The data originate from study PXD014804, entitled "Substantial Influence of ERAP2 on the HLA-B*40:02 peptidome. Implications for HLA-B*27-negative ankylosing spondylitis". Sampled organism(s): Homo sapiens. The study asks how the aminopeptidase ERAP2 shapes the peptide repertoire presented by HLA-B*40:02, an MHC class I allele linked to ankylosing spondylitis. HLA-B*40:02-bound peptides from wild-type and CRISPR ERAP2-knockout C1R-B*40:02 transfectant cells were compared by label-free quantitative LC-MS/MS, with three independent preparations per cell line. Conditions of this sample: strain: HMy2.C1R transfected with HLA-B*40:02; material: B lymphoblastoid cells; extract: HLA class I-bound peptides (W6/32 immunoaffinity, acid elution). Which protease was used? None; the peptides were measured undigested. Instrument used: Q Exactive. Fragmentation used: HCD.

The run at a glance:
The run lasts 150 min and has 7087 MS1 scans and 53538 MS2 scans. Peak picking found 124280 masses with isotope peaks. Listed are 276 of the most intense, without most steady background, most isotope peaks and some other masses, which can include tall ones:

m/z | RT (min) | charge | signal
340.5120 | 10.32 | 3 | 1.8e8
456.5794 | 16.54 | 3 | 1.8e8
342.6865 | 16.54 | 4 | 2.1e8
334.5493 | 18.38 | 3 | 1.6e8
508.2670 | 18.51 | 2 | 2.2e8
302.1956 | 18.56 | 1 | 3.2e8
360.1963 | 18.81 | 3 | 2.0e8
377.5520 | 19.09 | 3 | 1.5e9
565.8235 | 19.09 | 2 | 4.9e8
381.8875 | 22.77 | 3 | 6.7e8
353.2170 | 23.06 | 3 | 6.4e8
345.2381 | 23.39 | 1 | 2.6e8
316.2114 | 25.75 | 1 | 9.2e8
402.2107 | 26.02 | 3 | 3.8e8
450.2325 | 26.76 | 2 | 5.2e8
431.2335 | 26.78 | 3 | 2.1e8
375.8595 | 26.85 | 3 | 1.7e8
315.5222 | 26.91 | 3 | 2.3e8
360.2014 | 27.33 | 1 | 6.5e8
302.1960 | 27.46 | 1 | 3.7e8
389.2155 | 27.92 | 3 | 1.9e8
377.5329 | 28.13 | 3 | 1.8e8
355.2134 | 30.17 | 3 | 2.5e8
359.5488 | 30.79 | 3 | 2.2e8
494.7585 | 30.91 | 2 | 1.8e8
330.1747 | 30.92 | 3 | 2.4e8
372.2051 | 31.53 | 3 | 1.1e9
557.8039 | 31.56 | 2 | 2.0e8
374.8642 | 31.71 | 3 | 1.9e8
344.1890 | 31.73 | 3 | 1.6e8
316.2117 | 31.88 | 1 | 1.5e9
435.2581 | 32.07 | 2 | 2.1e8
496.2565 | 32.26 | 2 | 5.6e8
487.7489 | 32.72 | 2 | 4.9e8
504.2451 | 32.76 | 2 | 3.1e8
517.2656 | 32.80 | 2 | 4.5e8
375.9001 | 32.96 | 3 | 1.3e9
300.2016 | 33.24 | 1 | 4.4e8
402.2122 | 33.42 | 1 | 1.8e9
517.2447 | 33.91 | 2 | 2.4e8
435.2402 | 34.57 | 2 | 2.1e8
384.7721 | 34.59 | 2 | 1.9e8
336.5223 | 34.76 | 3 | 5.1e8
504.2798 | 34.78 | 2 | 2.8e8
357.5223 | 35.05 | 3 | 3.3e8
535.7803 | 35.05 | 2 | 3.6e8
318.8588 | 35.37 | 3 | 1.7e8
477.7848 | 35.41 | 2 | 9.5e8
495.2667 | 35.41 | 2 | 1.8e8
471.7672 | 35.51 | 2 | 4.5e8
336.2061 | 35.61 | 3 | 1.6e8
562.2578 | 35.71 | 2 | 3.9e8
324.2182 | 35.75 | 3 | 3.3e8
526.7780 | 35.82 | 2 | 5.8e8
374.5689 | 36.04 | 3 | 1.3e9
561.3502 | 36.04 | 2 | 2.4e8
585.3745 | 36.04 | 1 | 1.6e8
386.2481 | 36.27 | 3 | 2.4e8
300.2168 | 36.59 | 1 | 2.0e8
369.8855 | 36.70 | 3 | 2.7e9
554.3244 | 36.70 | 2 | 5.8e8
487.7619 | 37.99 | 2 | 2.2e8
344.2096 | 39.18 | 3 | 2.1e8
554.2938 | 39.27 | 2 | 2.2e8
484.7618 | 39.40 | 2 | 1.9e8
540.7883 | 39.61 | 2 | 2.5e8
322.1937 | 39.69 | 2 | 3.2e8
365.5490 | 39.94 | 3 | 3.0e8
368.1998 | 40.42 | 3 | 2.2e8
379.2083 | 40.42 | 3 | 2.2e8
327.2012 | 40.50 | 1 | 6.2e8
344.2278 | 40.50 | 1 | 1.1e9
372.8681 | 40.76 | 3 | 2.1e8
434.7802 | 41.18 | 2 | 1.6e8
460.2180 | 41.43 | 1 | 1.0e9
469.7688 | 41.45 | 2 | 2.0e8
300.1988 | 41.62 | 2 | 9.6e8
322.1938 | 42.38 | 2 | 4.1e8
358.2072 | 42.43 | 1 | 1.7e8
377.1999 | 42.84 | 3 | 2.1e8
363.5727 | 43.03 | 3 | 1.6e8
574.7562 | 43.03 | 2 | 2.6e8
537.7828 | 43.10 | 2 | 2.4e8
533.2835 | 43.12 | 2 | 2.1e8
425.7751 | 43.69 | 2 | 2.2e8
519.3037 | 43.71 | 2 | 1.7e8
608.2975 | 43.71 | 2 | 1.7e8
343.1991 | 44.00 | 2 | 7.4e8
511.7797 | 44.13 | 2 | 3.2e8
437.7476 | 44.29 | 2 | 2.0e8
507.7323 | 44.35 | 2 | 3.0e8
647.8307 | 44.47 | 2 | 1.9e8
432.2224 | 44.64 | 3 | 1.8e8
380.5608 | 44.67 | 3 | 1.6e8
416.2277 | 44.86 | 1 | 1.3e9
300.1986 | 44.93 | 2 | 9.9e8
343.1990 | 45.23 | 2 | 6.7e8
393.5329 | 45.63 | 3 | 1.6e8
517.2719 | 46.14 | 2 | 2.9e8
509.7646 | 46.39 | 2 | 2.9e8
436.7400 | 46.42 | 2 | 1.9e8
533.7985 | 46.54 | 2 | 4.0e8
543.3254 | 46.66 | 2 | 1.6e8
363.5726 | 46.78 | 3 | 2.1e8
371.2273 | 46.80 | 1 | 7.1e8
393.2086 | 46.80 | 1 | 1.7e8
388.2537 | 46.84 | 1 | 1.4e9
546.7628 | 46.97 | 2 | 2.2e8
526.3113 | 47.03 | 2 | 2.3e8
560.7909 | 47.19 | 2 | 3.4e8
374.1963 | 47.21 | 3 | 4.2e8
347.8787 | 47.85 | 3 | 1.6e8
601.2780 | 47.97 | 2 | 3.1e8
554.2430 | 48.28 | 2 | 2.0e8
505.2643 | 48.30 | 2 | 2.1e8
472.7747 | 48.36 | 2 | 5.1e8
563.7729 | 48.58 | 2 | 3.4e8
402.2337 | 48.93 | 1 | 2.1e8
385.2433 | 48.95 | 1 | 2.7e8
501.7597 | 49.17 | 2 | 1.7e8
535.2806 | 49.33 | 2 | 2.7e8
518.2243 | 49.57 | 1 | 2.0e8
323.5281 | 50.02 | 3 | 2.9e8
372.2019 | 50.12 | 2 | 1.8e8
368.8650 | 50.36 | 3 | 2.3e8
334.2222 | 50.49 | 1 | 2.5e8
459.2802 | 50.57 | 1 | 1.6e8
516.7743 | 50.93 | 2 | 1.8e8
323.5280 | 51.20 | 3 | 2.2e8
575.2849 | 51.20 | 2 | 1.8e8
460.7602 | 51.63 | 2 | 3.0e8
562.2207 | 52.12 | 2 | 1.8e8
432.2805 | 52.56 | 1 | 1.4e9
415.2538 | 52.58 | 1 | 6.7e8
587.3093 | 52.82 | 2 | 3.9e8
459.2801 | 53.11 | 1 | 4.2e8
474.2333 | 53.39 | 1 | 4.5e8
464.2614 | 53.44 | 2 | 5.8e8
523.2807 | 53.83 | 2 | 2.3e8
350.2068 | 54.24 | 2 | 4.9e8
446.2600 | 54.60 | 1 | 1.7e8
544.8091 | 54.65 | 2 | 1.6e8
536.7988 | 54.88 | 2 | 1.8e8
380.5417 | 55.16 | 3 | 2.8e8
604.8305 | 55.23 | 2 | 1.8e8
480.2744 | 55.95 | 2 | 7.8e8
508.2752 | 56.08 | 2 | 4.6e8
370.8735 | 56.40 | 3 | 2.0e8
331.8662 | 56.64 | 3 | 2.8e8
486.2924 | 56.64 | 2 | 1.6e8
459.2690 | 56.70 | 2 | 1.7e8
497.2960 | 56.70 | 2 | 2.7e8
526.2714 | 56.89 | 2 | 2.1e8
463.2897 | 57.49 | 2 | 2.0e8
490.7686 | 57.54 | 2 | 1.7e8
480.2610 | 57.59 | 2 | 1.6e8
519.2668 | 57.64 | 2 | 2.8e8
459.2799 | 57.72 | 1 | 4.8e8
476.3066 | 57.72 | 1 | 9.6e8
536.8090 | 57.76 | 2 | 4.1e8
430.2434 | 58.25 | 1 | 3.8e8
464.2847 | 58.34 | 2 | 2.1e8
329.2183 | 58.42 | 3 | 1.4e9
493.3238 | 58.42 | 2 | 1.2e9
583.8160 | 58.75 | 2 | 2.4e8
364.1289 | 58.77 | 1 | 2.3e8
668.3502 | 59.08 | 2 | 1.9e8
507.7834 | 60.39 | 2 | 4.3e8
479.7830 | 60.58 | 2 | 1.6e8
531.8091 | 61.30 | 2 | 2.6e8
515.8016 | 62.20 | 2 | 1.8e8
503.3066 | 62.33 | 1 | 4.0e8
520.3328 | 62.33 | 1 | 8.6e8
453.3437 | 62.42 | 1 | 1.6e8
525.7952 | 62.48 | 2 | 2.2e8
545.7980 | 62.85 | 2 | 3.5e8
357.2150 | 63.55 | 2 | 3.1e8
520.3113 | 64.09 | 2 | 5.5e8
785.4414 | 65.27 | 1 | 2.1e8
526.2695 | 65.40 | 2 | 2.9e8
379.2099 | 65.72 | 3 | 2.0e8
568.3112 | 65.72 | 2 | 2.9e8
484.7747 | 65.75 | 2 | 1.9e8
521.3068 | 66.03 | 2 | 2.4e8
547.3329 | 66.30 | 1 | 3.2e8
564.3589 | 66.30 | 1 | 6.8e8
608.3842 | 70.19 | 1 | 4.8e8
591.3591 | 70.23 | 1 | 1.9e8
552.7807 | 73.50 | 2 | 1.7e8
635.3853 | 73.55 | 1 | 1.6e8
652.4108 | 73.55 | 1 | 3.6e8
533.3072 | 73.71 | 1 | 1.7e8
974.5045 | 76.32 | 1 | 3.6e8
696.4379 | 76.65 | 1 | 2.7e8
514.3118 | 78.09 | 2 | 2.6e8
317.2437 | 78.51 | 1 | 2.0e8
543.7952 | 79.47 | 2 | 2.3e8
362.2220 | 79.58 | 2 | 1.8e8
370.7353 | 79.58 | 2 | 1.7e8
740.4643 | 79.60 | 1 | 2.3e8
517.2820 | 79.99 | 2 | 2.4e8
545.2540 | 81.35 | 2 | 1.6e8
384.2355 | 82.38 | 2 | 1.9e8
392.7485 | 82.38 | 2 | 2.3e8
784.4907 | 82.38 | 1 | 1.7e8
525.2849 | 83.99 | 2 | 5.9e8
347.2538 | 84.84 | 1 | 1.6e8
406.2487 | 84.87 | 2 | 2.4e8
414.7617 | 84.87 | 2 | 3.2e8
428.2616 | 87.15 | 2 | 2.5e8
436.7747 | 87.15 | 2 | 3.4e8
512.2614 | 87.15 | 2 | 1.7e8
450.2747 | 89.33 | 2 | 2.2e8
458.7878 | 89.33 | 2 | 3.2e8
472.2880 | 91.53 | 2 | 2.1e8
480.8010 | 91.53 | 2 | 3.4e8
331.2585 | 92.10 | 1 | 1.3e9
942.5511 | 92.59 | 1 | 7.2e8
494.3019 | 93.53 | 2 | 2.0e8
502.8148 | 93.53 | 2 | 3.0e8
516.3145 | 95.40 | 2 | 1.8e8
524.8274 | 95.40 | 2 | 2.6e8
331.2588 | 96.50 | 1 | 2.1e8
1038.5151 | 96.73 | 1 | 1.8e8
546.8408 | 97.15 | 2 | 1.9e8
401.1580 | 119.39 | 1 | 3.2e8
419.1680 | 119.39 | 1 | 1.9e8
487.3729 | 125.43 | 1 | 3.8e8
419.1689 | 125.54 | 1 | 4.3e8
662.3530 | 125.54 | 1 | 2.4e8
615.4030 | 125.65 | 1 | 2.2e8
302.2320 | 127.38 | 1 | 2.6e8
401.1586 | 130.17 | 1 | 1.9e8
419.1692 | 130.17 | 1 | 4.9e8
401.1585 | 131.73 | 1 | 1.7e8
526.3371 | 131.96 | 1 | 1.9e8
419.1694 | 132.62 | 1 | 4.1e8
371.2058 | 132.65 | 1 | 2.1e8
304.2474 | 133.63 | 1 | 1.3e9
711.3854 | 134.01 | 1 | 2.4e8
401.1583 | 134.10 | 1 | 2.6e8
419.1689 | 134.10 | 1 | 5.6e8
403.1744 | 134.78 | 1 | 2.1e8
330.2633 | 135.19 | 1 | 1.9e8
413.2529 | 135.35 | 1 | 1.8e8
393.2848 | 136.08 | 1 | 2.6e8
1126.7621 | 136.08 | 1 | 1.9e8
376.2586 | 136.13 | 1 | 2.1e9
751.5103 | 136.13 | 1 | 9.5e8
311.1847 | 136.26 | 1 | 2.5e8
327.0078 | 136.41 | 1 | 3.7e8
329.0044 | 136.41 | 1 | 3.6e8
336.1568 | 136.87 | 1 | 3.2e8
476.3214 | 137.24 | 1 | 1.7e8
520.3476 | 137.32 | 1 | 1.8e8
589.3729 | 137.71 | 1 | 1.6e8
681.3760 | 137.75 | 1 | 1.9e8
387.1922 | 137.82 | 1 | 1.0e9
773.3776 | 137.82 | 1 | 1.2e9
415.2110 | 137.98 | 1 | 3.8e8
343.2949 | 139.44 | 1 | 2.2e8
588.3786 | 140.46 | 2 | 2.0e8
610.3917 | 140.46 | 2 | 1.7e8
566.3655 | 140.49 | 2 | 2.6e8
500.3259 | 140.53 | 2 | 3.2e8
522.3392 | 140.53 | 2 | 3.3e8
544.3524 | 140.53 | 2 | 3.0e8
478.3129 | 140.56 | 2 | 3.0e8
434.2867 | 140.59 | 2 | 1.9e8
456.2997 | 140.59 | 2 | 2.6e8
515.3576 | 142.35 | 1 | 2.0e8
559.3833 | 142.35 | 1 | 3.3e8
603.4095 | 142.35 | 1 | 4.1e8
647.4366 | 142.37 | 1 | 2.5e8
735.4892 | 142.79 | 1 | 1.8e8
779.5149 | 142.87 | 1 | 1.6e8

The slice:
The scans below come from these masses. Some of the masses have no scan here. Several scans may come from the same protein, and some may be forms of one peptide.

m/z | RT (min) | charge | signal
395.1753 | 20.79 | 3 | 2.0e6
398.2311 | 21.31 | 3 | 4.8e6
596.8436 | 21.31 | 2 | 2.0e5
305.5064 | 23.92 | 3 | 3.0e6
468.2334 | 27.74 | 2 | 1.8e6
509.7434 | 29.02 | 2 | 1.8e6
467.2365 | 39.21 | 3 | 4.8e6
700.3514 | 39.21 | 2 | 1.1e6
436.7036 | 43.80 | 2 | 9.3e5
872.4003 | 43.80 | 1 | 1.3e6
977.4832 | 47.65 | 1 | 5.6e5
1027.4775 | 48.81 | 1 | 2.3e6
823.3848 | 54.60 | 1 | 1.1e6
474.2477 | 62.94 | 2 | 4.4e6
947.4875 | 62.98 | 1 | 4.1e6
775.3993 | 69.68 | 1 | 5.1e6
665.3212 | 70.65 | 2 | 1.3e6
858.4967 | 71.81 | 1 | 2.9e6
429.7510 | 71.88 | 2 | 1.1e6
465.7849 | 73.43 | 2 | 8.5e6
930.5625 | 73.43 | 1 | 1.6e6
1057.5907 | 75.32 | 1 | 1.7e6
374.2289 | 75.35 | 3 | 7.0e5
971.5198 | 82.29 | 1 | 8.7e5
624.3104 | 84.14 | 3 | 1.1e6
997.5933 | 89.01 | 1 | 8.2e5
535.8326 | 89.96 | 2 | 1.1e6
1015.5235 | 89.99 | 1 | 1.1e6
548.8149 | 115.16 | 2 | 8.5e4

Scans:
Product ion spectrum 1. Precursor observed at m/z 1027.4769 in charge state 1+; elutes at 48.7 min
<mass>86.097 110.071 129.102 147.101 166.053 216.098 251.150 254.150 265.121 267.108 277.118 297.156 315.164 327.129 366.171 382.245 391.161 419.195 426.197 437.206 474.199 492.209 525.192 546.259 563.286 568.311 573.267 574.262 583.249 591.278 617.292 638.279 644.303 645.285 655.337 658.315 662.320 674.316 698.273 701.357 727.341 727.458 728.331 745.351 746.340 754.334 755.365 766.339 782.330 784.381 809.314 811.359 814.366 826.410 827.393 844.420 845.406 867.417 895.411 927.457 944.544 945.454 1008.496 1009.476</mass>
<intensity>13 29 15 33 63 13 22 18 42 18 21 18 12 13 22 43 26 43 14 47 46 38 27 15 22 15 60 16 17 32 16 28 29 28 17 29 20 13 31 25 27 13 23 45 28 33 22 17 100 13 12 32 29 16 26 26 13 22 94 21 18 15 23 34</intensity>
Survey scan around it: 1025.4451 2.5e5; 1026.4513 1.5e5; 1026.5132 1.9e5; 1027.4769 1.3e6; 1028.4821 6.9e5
What each peak is: 166.053 -> y1, 265.121 -> y2, 277.118 -> b2, 297.156 -> NTV-H2O internal, 315.164 -> NTV internal, 366.171 -> y3, 391.161 -> b3, 419.195 -> y4-H2O, 437.206 -> y4, 474.199 -> b4-H2O, 492.209 -> b4, 563.286 -> a5, 573.267 -> b5-H2O, 591.278 -> b5, 644.303 -> b6-H2O, 645.285 -> b6-NH3, 662.320 -> b6, 745.351 -> b7-H2O, 746.340 -> b7-NH3, 844.420 -> b8-H2O, 845.406 -> b8-NH3
Sequence: FENTVATVM[Oxidation]
Estimated confidence: 99%
Protein: Alanine--tRNA ligase, cytoplasmic (AARS1, P49588)

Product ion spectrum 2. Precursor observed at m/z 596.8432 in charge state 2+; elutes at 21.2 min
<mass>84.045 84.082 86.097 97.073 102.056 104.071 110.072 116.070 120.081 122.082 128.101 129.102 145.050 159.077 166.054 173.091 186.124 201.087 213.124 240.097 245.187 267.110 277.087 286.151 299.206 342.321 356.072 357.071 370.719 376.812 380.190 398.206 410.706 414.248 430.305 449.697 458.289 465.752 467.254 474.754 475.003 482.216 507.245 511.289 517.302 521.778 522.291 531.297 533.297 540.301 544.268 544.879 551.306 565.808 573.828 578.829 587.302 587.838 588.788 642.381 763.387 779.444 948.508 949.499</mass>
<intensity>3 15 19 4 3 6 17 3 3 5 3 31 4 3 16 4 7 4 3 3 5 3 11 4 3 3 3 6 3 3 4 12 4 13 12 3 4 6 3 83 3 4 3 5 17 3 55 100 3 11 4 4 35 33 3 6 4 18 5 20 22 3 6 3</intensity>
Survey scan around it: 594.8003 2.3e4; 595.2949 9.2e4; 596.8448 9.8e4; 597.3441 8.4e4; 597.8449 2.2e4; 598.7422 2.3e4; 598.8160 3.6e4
What each peak is: 84.045 -> E-H2O immonium, 84.082 -> K-NH3 immonium, 86.097 -> L/I immonium, 102.056 -> E immonium, 110.072 -> H immonium, 186.124 -> GK internal, 245.187 -> y2, 286.151 -> b2, 299.206 -> GKI internal, 398.206 -> PDGK internal, 410.706 -> b7²⁺, 414.248 -> b3, 430.305 -> y4, 465.752 -> b8-H2O²⁺, 474.754 -> b8²⁺, 511.289 -> PDGKI internal, 522.291 -> b9-H2O²⁺, 531.297 -> b9²⁺, 533.297 -> b4-H2O, 551.306 -> b4, 587.838 -> p-H2O²⁺, 642.381 -> y6, 763.387 -> b6, 779.444 -> y7, 948.508 -> b8
Sequence: REKHPDGKIL
Estimated confidence: 99%
Protein: ATP-citrate synthase (ACLY, P53396)

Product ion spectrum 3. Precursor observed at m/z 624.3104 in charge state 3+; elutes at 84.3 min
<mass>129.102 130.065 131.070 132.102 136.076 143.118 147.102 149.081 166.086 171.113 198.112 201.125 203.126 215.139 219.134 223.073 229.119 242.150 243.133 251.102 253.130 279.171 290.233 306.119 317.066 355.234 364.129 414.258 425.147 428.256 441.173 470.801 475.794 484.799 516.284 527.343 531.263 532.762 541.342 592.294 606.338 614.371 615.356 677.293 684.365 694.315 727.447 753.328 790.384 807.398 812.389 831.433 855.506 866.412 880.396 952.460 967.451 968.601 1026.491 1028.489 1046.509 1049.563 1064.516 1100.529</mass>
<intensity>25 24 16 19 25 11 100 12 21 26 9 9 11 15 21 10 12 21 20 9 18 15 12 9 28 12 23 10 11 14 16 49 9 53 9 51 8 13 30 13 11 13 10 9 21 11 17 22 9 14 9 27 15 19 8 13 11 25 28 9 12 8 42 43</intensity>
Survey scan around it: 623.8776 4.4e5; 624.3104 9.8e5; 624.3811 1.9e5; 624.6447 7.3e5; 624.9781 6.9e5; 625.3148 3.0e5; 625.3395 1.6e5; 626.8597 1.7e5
What each peak is: 136.076 -> Y immonium, 143.118 -> a2, 171.113 -> b2, 253.130 -> y2, 425.147 -> M[Oxidation]NY internal, 531.263 -> b5, 532.762 -> y9²⁺, 677.293 -> b6-NH3, 694.315 -> b6, 753.328 -> y6, 790.384 -> b7-NH3, 807.398 -> b7, 866.412 -> y7, 967.451 -> y8, 1046.509 -> y9-H2O, 1064.516 -> y9
Sequence: VAVM[Oxidation]NYLPTLEFSHPH
Estimated confidence: 99%
Protein: 5'-3' exonuclease PLD3 (PLD3, Q8IV08)

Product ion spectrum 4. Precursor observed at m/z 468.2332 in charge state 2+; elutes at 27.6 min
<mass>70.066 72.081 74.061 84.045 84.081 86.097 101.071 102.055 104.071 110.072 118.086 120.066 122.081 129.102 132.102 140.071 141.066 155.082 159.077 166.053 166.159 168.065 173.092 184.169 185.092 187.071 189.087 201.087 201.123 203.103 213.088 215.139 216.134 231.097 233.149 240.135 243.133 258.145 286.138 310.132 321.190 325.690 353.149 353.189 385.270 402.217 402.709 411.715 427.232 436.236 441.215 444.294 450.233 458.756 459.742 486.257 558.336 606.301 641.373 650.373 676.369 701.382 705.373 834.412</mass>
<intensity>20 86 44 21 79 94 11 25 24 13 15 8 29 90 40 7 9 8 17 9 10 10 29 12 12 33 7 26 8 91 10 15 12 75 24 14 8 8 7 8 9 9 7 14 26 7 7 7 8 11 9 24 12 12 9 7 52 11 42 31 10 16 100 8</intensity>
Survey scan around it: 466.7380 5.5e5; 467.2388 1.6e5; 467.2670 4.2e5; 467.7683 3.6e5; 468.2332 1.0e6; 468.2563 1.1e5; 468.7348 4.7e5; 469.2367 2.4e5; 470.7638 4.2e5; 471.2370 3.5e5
What each peak is: 72.081 -> V immonium, 74.061 -> a1, 84.045 -> E-H2O immonium, 86.097 -> L/I immonium, 102.055 -> E immonium, 118.086 -> y1, 203.103 -> a2, 213.088 -> b2-H2O, 231.097 -> b2, 321.190 -> y6-CH4SO²⁺, 353.149 -> b6²⁺, 353.189 -> y6²⁺, 436.236 -> p-CH4SO²⁺, 444.294 -> y4, 558.336 -> y5, 641.373 -> y6-CH4SO, 705.373 -> y6, 834.412 -> y7
Sequence: TEM[Oxidation]NGRIV
Estimated confidence: 99%
Protein: Polyadenylate-binding protein 1 (PABPC1, P11940) (or a close relative)

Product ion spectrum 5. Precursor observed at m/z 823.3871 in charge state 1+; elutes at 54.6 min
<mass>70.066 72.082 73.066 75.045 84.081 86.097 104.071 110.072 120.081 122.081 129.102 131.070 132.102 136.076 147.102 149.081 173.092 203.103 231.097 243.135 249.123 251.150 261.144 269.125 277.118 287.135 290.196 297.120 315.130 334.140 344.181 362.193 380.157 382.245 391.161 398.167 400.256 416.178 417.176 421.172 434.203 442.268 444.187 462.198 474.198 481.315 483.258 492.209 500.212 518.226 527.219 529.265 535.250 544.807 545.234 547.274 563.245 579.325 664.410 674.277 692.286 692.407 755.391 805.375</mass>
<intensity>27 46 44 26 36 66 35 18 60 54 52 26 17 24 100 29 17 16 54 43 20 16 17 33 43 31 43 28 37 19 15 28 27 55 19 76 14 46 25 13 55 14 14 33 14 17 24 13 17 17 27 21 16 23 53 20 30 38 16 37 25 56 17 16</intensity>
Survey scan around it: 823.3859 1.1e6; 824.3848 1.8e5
What each peak is: 86.097 -> L/I immonium, 120.081 -> F immonium, 132.102 -> y1, 243.135 -> y2-H2O, 249.123 -> a2, 261.144 -> y2, 277.118 -> b2, 287.135 -> GGAT internal, 315.130 -> EGGA internal, 334.140 -> b3, 344.181 -> y3-H2O, 362.193 -> y3, 391.161 -> b4, 434.203 -> a5, 444.187 -> b5-H2O, 462.198 -> b5, 529.265 -> y6-H2O, 535.250 -> a6, 545.234 -> b6-H2O, 547.274 -> y6, 563.245 -> b6, 674.277 -> b7-H2O, 692.286 -> b7, 805.375 -> p-H2O
Sequence: FEGGATEL
Estimated confidence: 99%
Protein: LIM domain-binding protein 1 (LDB1, Q86U70)

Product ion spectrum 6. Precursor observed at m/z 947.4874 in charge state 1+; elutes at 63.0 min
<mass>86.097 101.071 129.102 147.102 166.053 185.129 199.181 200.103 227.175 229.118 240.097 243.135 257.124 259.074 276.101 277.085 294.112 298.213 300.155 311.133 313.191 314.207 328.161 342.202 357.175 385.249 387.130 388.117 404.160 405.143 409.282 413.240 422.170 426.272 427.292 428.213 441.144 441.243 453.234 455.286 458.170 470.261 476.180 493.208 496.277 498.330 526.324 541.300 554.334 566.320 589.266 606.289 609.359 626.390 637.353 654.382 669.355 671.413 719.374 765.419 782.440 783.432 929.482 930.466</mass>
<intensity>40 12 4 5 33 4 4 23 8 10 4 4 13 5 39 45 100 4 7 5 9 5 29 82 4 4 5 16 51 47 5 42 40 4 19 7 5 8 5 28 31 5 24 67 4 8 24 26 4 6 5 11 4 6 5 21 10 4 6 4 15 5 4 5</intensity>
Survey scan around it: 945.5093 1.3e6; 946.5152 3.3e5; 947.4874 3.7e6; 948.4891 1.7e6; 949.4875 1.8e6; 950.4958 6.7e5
What each peak is: 86.097 -> L/I immonium, 101.071 -> Q immonium, 166.053 -> y1, 185.129 -> IA internal, 199.181 -> LI-CO internal, 200.103 -> AQ internal, 227.175 -> LI internal, 229.118 -> b2, 257.124 -> QQ internal, 276.101 -> y2-H2O, 294.112 -> y2, 298.213 -> LIA internal, 314.207 -> a3, 328.161 -> AQQ internal, 342.202 -> b3, 404.160 -> y3-H2O, 413.240 -> DLIA internal, 422.170 -> y3, 426.272 -> LIAQ internal, 427.292 -> a4, 441.243 -> IAQQ internal, 455.286 -> b4, 476.180 -> y4-NH3, 493.208 -> y4, 498.330 -> a5, 526.324 -> b5, 589.266 -> y5-NH3, 606.289 -> y5, 626.390 -> a6, 637.353 -> b6-NH3, 654.382 -> b6, 719.374 -> y6, 765.419 -> b7-NH3, 782.440 -> b7, 929.482 -> p-H2O, 930.466 -> p-NH3
Sequence: LDLIAQQM[Oxidation]
Estimated confidence: 99%
Protein: V-type proton ATPase subunit E 1 (ATP6V1E1, P36543)

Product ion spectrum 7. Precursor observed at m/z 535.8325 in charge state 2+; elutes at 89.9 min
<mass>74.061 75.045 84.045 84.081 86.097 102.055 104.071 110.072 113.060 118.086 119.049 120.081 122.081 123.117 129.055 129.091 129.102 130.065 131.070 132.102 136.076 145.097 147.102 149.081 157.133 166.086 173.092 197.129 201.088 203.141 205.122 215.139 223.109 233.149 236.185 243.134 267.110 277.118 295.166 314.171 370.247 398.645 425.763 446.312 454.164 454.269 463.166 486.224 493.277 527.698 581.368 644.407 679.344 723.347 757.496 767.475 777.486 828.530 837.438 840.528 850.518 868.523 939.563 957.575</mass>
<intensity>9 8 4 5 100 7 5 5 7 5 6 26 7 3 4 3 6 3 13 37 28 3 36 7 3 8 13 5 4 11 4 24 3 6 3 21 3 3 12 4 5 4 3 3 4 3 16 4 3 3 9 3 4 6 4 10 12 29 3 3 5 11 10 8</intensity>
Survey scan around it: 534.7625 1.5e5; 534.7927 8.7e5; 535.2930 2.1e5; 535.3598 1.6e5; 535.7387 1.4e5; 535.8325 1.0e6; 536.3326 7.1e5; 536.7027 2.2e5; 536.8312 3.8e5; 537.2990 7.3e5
What each peak is: 74.061 -> T immonium, 84.045 -> E-H2O immonium, 86.097 -> L/I immonium, 102.055 -> E immonium, 132.102 -> y1, 145.097 -> TA-CO internal, 173.092 -> TA internal, 201.088 -> EA internal, 203.141 -> y2, 215.139 -> a2, 243.134 -> b2, 314.171 -> b3, 370.247 -> y7-H2O²⁺, 425.763 -> b8-H2O²⁺, 644.407 -> y6, 757.496 -> y7, 767.475 -> b7, 828.530 -> y8, 840.528 -> a8, 850.518 -> b8-H2O, 868.523 -> b8, 939.563 -> b9, 957.575 -> y9
Sequence: LEALRALTAL
Estimated confidence: 99%
Protein: Ataxin-10 (ATXN10, Q9UBB4)

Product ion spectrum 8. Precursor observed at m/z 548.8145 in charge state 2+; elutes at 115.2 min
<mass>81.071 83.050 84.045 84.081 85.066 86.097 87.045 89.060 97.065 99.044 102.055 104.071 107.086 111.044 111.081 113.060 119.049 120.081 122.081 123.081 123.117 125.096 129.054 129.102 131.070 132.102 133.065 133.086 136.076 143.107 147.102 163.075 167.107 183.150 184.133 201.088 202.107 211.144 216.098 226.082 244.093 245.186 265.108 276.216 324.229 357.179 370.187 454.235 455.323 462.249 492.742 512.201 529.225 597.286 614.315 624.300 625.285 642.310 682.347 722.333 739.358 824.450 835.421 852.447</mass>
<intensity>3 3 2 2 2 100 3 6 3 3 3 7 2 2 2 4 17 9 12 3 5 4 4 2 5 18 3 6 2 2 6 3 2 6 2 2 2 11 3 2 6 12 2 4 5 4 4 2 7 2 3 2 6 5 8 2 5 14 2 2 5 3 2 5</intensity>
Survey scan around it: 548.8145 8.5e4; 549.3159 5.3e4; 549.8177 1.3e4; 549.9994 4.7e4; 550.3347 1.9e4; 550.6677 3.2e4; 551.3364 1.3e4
What each peak is: 84.045 -> E-H2O immonium, 86.097 -> L/I immonium, 102.055 -> E immonium, 132.102 -> y1, 183.150 -> IP-CO internal, 211.144 -> IP internal, 216.098 -> a2, 226.082 -> b2-H2O, 244.093 -> b2, 245.186 -> y2, 324.229 -> IPL internal, 357.179 -> b3, 455.323 -> y4, 512.201 -> b5-NH3, 529.225 -> b5, 614.315 -> a6, 624.300 -> b6-H2O, 625.285 -> b6-NH3, 642.310 -> b6, 722.333 -> b7-NH3, 739.358 -> b7, 824.450 -> a8, 835.421 -> b8-NH3, 852.447 -> b8
Sequence: NELDGIPLIL
Estimated confidence: 99%
Protein: Ataxin-10 (ATXN10, Q9UBB4)

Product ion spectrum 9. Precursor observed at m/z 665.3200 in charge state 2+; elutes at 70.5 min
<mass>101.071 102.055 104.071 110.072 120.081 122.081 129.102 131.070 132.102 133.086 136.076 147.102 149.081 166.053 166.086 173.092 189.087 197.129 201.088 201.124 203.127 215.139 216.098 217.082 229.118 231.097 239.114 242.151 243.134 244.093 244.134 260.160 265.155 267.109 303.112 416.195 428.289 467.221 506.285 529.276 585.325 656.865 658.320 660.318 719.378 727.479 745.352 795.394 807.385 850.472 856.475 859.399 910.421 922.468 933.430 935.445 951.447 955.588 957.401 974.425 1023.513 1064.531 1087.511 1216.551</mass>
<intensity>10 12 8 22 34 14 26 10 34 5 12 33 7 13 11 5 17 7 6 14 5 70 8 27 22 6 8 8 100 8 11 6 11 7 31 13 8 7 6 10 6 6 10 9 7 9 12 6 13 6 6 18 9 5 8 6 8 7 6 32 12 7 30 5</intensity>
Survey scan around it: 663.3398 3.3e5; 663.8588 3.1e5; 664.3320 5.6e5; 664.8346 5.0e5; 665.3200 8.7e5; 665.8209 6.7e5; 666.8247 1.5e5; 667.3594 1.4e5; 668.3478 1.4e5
What each peak is: 102.055 -> E immonium, 110.072 -> H immonium, 166.053 -> y1, 189.087 -> SE-CO internal, 201.124 -> ID-CO internal, 215.139 -> a2, 217.082 -> SE internal, 229.118 -> ID internal, 239.114 -> y2-CH4SO, 243.134 -> b2, 303.112 -> y2, 416.195 -> y3, 529.276 -> y4, 658.320 -> y5, 745.352 -> y6, 795.394 -> y7-CH4SO, 859.399 -> y7, 910.421 -> y8-CH4SO, 957.401 -> y8-NH3, 974.425 -> y8, 1023.513 -> y9-CH4SO, 1087.511 -> y9, 1216.551 -> y10
Sequence: LEIDNSELLHM[Oxidation]
Estimated confidence: 99%
Protein: Polyadenylate-binding protein 1 (PABPC1, P11940) (or a close relative)

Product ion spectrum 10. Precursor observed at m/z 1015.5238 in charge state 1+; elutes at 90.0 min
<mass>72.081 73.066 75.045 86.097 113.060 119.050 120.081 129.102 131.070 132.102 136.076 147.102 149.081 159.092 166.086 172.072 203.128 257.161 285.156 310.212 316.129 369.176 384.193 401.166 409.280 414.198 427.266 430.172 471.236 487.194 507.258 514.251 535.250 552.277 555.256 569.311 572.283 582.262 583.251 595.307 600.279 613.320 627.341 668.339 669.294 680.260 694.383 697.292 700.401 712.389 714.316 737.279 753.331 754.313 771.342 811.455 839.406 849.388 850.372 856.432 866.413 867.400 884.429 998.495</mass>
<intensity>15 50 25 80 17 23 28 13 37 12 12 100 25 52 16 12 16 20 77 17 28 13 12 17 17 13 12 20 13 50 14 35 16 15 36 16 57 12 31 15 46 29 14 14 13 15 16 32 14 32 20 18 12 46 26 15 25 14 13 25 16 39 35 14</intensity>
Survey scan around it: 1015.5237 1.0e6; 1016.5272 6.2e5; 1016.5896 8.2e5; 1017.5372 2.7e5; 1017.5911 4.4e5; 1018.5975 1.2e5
What each peak is: 86.097 -> L/I immonium, 132.102 -> y1, 159.092 -> W immonium, 285.156 -> NGI internal, 316.129 -> b2, 414.198 -> ENGI internal, 430.172 -> b3, 487.194 -> b4, 572.283 -> a5, 582.262 -> b5-H2O, 583.251 -> b5-NH3, 600.279 -> b5, 697.292 -> b6-NH3, 700.401 -> y7, 714.316 -> b6, 753.331 -> b7-H2O, 754.313 -> b7-NH3, 771.342 -> b7, 856.432 -> a8, 866.413 -> b8-H2O, 867.400 -> b8-NH3, 884.429 -> b8, 998.495 -> p-NH3
Sequence: WENGINGIL
Estimated confidence: 99%
Protein: Lymphoid-specific helicase (HELLS, Q9NRZ9)

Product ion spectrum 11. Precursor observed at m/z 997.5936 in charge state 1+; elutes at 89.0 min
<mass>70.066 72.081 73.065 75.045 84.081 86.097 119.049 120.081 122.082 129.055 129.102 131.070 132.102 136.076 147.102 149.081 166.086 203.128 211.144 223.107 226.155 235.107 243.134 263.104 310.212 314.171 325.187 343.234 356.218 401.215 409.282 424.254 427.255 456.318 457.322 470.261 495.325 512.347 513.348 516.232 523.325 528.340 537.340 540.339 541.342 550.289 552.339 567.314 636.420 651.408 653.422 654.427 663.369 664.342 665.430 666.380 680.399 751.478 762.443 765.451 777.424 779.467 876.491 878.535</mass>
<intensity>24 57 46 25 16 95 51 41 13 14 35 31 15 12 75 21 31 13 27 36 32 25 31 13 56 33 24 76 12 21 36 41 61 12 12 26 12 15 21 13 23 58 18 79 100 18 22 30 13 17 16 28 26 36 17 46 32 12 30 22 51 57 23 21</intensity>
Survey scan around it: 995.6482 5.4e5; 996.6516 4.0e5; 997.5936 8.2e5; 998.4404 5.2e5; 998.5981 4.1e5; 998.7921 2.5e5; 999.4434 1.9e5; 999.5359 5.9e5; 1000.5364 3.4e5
What each peak is: 70.066 -> P immonium, 72.081 -> V immonium, 86.097 -> L/I immonium, 243.134 -> b2, 310.212 -> PLV internal, 325.187 -> INP internal, 356.218 -> b3, 409.282 -> PLVV internal, 424.254 -> NPLV internal, 470.261 -> b4, 528.340 -> y5, 550.289 -> b5-NH3, 567.314 -> b5, 663.369 -> b6-NH3, 680.399 -> b6, 762.443 -> b7-NH3, 779.467 -> b7, 878.535 -> b8
Sequence: LEINPLVVT
Estimated confidence: 99%
Protein: ATP-citrate synthase (ACLY, P53396)

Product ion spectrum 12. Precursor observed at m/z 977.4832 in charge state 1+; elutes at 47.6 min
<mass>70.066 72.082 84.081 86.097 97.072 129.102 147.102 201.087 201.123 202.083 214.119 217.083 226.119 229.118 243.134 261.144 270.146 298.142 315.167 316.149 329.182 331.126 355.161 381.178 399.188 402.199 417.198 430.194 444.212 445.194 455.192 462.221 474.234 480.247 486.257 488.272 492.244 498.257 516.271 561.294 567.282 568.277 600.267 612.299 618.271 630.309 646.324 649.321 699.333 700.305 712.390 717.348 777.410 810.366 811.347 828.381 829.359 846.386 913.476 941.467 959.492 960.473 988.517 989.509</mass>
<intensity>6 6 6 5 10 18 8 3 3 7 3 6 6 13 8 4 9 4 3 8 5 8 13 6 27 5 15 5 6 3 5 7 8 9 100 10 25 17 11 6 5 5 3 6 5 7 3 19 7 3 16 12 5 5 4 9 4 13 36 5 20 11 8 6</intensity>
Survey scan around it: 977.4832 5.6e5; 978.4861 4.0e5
What each peak is: 72.082 -> V immonium, 86.097 -> L/I immonium, 201.123 -> a2, 229.118 -> b2, 243.134 -> y2-H2O, 261.144 -> y2, 315.167 -> TVN internal, 316.149 -> b3, 331.126 -> NSE internal, 399.188 -> b4-H2O, 402.199 -> STVN internal, 417.198 -> b4, 430.194 -> VNSE internal, 444.212 -> y4-H2O, 445.194 -> y4-NH3, 462.221 -> y4, 488.272 -> a5, 498.257 -> b5-H2O, 516.271 -> b5, 561.294 -> y5, 612.299 -> b6-H2O, 630.309 -> b6, 699.333 -> b7-H2O, 700.305 -> b7-NH3, 717.348 -> b7, 828.381 -> b8-H2O, 829.359 -> b8-NH3, 846.386 -> b8
Sequence: VESTVNSEL
Estimated confidence: 99%
Protein: GATOR2 complex protein MIOS (MIOS, Q9NXC5)

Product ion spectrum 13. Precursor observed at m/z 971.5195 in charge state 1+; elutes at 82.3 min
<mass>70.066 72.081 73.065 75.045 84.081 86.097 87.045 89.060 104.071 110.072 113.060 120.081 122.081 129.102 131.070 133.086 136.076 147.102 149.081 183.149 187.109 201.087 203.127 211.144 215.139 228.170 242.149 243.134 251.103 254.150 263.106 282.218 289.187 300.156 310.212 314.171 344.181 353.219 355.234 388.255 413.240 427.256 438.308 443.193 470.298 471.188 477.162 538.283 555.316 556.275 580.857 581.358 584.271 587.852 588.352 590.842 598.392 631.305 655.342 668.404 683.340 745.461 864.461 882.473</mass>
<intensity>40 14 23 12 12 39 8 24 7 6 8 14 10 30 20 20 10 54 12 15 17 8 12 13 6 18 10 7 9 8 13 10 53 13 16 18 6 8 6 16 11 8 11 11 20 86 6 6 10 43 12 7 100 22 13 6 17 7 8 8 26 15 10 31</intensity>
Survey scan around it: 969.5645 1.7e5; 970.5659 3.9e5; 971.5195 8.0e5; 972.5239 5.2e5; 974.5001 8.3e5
What each peak is: 70.066 -> P immonium, 72.081 -> V immonium, 84.081 -> K-NH3 immonium, 86.097 -> L/I immonium, 120.081 -> F immonium, 183.149 -> PL-CO internal, 211.144 -> PL internal, 228.170 -> VK internal, 289.187 -> y3, 310.212 -> PLV internal, 388.255 -> y4, 438.308 -> PLVK internal, 443.193 -> a4, 471.188 -> b4, 556.275 -> a5, 584.271 -> b5, 598.392 -> y6, 655.342 -> a6, 683.340 -> b6, 745.461 -> y7, 864.461 -> b8-H2O, 882.473 -> b8
Sequence: [Gln->pyro-Glu]-QDFPLVKAA
Estimated confidence: 99%
Protein: V-type proton ATPase subunit E 1 (ATP6V1E1, P36543)

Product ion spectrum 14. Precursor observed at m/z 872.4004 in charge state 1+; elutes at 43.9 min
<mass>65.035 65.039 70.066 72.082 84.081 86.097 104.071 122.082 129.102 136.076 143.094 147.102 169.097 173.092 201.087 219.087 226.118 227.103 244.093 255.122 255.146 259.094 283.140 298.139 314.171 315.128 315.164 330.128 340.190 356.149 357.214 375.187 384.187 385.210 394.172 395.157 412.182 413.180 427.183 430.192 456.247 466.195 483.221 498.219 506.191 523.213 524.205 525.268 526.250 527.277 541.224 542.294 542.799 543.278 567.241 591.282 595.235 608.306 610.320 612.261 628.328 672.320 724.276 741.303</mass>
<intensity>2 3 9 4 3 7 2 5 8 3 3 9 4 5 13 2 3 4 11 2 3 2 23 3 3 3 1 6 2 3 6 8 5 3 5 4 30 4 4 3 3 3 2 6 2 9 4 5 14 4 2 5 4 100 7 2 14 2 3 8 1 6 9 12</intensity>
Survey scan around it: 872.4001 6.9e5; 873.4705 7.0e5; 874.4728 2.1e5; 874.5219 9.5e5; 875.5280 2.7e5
What each peak is: 70.066 -> P immonium, 86.097 -> L/I immonium, 169.097 -> PA internal, 173.092 -> a2, 201.087 -> b2, 227.103 -> EP internal, 244.093 -> NE internal, 259.094 -> EE internal, 283.140 -> PAN internal, 298.139 -> EPA internal, 315.128 -> ANE internal, 330.128 -> b3, 375.187 -> y3, 412.182 -> EPAN internal, 427.183 -> b4, 498.219 -> b5, 525.268 -> y5-H2O, 526.250 -> y5-NH3, 543.278 -> y5, 595.235 -> b6-NH3, 612.261 -> b6, 672.320 -> y6, 724.276 -> b7-NH3, 741.303 -> b7
Sequence: AEEPANEL
Estimated confidence: 99%
Protein: 5'-3' exonuclease PLD3 (PLD3, Q8IV08)

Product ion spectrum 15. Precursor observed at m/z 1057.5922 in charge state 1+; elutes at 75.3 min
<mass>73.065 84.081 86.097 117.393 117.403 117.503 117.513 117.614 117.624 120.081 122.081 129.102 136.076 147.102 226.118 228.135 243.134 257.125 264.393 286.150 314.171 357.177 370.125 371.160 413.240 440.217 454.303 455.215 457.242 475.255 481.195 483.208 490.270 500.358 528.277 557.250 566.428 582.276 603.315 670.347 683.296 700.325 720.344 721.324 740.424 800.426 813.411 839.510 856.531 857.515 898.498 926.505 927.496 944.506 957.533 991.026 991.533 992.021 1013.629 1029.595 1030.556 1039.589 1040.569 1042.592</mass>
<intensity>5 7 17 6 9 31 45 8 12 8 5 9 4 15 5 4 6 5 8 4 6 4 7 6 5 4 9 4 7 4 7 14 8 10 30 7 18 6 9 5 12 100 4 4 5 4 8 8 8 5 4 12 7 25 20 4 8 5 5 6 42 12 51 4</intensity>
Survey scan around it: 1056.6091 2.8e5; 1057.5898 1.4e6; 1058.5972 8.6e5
What each peak is: 86.097 -> L/I immonium, 286.150 -> b2, 528.277 -> b4, 683.296 -> b6-NH3, 700.325 -> b6, 813.411 -> b7, 1040.569 -> p-NH3
Sequence: REIEGDLLL
Estimated confidence: 98%
Protein: 18S rRNA (guanine-N(7))-methyltransferase (BUD23, O43709)

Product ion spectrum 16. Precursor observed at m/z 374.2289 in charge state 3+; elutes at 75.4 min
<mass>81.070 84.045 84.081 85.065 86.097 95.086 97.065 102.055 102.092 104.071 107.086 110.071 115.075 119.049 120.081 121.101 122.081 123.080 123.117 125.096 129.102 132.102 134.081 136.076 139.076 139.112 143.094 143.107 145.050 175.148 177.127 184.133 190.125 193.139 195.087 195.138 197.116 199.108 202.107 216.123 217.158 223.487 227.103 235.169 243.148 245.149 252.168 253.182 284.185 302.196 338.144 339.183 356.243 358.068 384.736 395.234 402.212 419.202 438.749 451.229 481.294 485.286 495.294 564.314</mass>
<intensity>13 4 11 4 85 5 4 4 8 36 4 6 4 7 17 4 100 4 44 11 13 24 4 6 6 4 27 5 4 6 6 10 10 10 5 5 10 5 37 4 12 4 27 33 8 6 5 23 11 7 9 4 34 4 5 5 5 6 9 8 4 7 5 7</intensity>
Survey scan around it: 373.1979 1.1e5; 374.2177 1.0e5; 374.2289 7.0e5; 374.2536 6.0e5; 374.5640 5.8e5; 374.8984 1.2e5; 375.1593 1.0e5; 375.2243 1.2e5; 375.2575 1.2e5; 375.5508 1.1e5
What each peak is: 84.045 -> E-H2O immonium, 84.081 -> K-NH3 immonium, 86.097 -> L/I immonium, 102.055 -> E immonium, 110.071 -> H immonium, 132.102 -> y1, 338.144 -> b3, 451.229 -> b4, 495.294 -> b9²⁺, 564.314 -> b5
Sequence: AEHLIKLPSL
Estimated confidence: 65%
Protein: C-Maf-inducing protein (CMIP, Q8IY22), if the peptide is right

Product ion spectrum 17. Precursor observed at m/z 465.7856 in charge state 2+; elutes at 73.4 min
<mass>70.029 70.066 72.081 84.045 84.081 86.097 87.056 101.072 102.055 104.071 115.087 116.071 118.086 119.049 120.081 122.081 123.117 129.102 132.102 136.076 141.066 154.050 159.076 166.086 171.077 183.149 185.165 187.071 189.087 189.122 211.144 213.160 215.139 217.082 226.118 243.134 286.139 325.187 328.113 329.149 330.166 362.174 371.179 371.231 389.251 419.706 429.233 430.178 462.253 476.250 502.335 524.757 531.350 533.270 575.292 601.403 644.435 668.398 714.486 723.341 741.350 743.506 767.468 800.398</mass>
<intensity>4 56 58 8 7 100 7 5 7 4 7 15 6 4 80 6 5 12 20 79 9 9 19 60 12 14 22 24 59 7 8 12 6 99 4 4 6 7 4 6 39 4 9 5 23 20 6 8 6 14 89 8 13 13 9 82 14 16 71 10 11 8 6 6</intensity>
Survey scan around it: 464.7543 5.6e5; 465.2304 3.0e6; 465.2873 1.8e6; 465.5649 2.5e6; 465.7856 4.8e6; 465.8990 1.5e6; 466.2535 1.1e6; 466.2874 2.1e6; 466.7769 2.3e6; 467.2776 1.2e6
What each peak is: 72.081 -> V immonium, 84.045 -> E-H2O immonium, 86.097 -> L/I immonium, 102.055 -> E immonium, 132.102 -> y1, 185.165 -> LV-CO internal, 189.087 -> a2, 213.160 -> LV internal, 215.139 -> LT internal, 217.082 -> b2, 243.134 -> EL internal, 330.166 -> b3, 389.251 -> y3, 429.233 -> b4, 502.335 -> y4, 601.403 -> y5, 714.486 -> y6
Sequence: SELVLTRL
Estimated confidence: 99%
Protein: KICSTOR complex protein kaptin (KPTN, Q9Y664)

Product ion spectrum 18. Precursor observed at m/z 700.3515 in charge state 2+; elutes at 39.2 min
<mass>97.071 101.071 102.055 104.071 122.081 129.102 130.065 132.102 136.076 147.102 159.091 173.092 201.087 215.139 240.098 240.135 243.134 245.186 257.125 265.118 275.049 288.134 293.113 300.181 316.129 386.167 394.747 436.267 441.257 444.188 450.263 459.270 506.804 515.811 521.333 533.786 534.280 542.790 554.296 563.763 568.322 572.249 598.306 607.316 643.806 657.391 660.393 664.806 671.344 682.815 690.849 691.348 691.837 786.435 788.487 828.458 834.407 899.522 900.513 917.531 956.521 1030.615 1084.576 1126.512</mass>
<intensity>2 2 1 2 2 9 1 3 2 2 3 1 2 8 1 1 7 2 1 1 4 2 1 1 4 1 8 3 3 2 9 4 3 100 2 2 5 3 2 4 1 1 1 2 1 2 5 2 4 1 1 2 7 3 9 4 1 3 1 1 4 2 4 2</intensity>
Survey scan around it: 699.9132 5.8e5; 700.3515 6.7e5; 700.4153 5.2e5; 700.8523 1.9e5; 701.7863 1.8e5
What each peak is: 101.071 -> Q immonium, 102.055 -> E immonium, 132.102 -> y1, 159.091 -> W immonium, 288.134 -> a2, 316.129 -> b2, 444.188 -> b3, 533.786 -> y9-H2O²⁺, 534.280 -> y9-NH3²⁺, 542.790 -> y9²⁺, 572.249 -> b4, 598.306 -> y10-H2O²⁺, 607.316 -> y10²⁺, 691.348 -> p-H2O²⁺, 691.837 -> p-NH3²⁺, 828.458 -> y7, 956.521 -> y8, 1084.576 -> y9
Sequence: WEQQEPGERKL
Estimated confidence: 99%
Protein: Ribosome biogenesis protein BOP1 (BOP1, Q14137)

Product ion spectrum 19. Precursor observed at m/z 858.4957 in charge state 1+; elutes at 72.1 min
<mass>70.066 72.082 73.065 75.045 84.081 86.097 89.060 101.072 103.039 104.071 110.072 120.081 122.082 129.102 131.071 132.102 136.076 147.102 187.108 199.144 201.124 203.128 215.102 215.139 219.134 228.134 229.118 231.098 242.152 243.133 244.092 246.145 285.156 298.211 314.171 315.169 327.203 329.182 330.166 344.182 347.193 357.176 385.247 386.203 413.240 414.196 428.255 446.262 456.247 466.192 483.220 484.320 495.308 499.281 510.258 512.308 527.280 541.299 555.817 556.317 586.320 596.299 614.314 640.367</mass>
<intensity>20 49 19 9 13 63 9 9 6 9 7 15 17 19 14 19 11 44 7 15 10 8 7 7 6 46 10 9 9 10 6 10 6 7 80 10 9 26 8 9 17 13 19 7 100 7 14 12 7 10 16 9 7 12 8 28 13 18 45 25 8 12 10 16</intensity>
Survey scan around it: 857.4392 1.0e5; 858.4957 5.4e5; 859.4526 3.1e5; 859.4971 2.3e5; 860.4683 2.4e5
What each peak is: 72.082 -> V immonium, 86.097 -> L/I immonium, 101.072 -> Q immonium, 132.102 -> y1, 187.108 -> a2, 201.124 -> y2-H2O, 215.102 -> b2, 219.134 -> y2, 298.211 -> VVV internal, 314.171 -> b3, 315.169 -> VQS internal, 327.203 -> VVQ internal, 329.182 -> y3-H2O, 347.193 -> y3, 385.247 -> a4, 413.240 -> b4, 428.255 -> y4-H2O, 446.262 -> y4, 512.308 -> b5, 640.367 -> b6
Sequence: VDVVVQSL
Estimated confidence: 99%
Protein: Alanine--tRNA ligase, cytoplasmic (AARS1, P49588)

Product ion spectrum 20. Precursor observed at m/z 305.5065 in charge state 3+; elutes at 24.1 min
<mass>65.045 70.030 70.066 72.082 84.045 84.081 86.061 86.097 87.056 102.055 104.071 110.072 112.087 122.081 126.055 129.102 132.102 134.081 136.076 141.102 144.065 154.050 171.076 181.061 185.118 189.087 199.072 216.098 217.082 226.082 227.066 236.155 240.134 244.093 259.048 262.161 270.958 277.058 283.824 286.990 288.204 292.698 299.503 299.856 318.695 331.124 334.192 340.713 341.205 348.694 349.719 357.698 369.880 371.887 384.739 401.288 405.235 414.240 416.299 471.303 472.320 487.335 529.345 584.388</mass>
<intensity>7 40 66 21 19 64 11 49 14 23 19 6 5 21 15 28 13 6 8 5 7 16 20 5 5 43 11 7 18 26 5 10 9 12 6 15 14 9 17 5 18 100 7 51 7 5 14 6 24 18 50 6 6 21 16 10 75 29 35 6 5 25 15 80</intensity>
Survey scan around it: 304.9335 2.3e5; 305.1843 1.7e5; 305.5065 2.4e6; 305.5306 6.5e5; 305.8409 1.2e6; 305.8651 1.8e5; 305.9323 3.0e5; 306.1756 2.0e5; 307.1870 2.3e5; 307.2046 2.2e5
What each peak is: 70.066 -> P immonium, 84.045 -> E-H2O immonium, 84.081 -> K-NH3 immonium, 86.097 -> L/I immonium, 87.056 -> N immonium, 102.055 -> E immonium, 112.087 -> R-NH3 immonium, 132.102 -> y1, 189.087 -> a2, 199.072 -> b2-H2O, 216.098 -> EN-CO internal, 217.082 -> b2, 226.082 -> EN-H2O internal, 244.093 -> EN internal, 288.204 -> y2, 292.698 -> y5²⁺, 299.503 -> p-H2O³⁺, 331.124 -> b3, 341.205 -> y6-NH3²⁺, 349.719 -> y6²⁺, 405.235 -> y7-H2O²⁺, 414.240 -> y7²⁺, 416.299 -> y3, 487.335 -> y4, 584.388 -> y5
Sequence: SENPAKRL
Estimated confidence: 99%
Protein: 18S rRNA (guanine-N(7))-methyltransferase (BUD23, O43709)

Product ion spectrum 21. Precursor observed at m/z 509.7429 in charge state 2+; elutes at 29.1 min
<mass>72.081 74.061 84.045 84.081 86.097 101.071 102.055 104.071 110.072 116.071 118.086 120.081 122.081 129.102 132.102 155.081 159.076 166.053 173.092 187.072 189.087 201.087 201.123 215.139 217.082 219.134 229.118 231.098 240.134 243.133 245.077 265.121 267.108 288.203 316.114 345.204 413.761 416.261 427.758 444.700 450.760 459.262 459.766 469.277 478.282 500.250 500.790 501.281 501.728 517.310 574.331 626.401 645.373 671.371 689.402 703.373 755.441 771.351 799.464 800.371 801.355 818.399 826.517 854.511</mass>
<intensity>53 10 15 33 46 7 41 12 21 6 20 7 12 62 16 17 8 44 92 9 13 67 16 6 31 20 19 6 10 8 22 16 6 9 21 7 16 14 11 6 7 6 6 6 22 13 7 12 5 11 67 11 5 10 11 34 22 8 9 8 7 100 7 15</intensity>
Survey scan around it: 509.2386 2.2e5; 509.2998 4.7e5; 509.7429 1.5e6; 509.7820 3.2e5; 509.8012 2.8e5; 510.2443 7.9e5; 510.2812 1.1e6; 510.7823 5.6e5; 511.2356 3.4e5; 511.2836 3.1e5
What each peak is: 74.061 -> T immonium, 84.045 -> E-H2O immonium, 86.097 -> L/I immonium, 101.071 -> Q immonium, 102.055 -> E immonium, 132.102 -> y1, 173.092 -> a2, 201.087 -> b2, 288.203 -> y2, 316.114 -> b3, 416.261 -> y3, 517.310 -> y4, 574.331 -> y5, 703.373 -> y6, 818.399 -> y7
Sequence: AEDEGTQRL
Estimated confidence: 99%
Protein: Intercellular adhesion molecule 1 (ICAM1, P05362)

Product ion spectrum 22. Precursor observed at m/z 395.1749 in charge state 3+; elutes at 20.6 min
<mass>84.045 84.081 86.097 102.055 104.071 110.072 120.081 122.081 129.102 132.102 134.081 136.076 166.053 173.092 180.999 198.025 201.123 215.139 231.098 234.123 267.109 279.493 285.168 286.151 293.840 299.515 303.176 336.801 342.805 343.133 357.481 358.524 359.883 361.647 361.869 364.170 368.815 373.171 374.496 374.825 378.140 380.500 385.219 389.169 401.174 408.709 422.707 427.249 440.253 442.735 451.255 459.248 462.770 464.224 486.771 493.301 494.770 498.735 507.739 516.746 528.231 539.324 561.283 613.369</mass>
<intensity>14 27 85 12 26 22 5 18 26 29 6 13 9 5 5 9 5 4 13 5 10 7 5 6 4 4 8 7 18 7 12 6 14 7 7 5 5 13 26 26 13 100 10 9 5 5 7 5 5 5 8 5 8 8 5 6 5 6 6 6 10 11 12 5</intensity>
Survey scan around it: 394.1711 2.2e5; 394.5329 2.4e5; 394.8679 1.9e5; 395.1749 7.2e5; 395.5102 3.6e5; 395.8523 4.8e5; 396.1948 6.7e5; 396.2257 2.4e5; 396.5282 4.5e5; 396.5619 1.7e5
What each peak is: nothing assigned
Sequence: unidentified

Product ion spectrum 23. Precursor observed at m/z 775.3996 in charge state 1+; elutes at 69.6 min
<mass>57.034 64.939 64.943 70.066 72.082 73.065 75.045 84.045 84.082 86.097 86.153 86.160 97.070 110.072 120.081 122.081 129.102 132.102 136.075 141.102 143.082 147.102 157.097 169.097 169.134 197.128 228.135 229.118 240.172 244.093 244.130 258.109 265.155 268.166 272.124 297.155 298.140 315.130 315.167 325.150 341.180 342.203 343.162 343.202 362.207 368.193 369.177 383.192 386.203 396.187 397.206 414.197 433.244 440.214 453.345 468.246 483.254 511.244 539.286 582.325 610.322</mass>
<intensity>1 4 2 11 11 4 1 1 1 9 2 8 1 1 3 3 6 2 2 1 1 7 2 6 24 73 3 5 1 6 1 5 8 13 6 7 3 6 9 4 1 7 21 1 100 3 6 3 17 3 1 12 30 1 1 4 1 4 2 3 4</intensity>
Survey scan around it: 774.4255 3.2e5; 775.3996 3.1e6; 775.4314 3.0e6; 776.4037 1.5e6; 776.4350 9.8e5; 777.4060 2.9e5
What each peak is: 70.066 -> P immonium, 72.082 -> V immonium, 120.081 -> F immonium, 129.102 -> GV-CO internal, 141.102 -> AP-CO internal, 157.097 -> GV internal, 169.097 -> AP internal, 169.134 -> PV-CO internal, 197.128 -> PV internal, 228.135 -> GVA internal, 244.093 -> b3, 265.155 -> y2, 268.166 -> VAP internal, 272.124 -> DGV internal, 315.167 -> a4, 325.150 -> b4-H2O, 343.162 -> b4, 362.207 -> y3, 386.203 -> a5, 396.187 -> b5-H2O, 414.197 -> b5, 433.244 -> y4, 582.325 -> a7, 610.322 -> b7
Sequence: ADGVAPVF
Estimated confidence: 90%
Close rivals: DQVAPVF 5%
More than one peptide fits the precursor and some of the fragments.
Protein: WW domain-binding protein 4 (WBP4, O75554)

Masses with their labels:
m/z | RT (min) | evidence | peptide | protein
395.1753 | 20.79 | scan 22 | unlabelled | -
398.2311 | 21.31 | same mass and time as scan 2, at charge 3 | REKHPDGKIL | ACLY
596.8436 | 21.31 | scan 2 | REKHPDGKIL | ACLY
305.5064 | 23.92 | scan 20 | SENPAKRL | BUD23
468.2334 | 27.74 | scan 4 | TEM[Oxidation]NGRIV | PABPC1 (or a close relative)
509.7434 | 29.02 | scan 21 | AEDEGTQRL | ICAM1
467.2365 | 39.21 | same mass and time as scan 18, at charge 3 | WEQQEPGERKL | BOP1
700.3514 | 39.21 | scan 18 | WEQQEPGERKL | BOP1
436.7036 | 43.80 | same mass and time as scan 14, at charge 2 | AEEPANEL | PLD3
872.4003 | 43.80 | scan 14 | AEEPANEL | PLD3
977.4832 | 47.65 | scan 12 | VESTVNSEL | MIOS
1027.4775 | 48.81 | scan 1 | FENTVATVM[Oxidation] | AARS1
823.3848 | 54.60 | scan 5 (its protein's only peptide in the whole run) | FEGGATEL | LDB1 (rests on one peptide)
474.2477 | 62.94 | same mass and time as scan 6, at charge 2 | LDLIAQQM[Oxidation] | ATP6V1E1
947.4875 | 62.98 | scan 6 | LDLIAQQM[Oxidation] | ATP6V1E1
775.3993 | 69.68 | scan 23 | ADGVAPVF | WBP4
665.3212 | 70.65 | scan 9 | LEIDNSELLHM[Oxidation] | PABPC1 (or a close relative)
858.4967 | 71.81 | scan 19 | VDVVVQSL | AARS1
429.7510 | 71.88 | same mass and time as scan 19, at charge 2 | VDVVVQSL | AARS1
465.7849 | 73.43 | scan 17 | SELVLTRL | KPTN
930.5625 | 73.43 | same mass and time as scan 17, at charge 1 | SELVLTRL | KPTN
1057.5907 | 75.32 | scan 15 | REIEGDLLL | BUD23
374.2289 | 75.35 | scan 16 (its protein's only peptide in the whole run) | AEHLIKLPSL (uncertain) | CMIP, if the peptide is right (rests on one peptide)
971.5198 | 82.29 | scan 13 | [Gln->pyro-Glu]-QDFPLVKAA | ATP6V1E1
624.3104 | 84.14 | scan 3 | VAVM[Oxidation]NYLPTLEFSHPH | PLD3
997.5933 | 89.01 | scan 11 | LEINPLVVT | ACLY
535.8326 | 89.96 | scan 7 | LEALRALTAL | ATXN10
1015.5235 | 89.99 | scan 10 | WENGINGIL | HELLS
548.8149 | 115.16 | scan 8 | NELDGIPLIL | ATXN10

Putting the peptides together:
- Scans 1 and 19: 2 peptides of Alanine--tRNA ligase, cytoplasmic (AARS1, P49588). These scans cover residues 350-357 and 499-507 of its 968 residues.
- Scans 2 and 11: 2 peptides of ATP-citrate synthase (ACLY, P53396). These scans cover residues 200-208 and 329-338 of its 1101 residues.
- Scans 3 and 14: 2 peptides of 5'-3' exonuclease PLD3 (PLD3, Q8IV08). These scans cover residues 14-21 and 324-339 of its 490 residues.
- Scans 4 and 9: 2 peptides of Polyadenylate-binding protein 1 (PABPC1, P11940). These scans cover residues 351-358 and 586-596 of its 636 residues. Each could also come from a close relative.
- Scans 6 and 13: 2 peptides of V-type proton ATPase subunit E 1 (ATP6V1E1, P36543). These scans cover residues 139-147 and 200-207 of its 226 residues.
- Scans 7 and 8: 2 peptides of Ataxin-10 (ATXN10, Q9UBB4). These scans cover residues 23-32 and 393-402 of its 475 residues.
- Scans 15 and 20: 2 peptides of 18S rRNA (guanine-N(7))-methyltransferase (BUD23, O43709). These scans cover residues 94-102 and 135-142 of its 281 residues.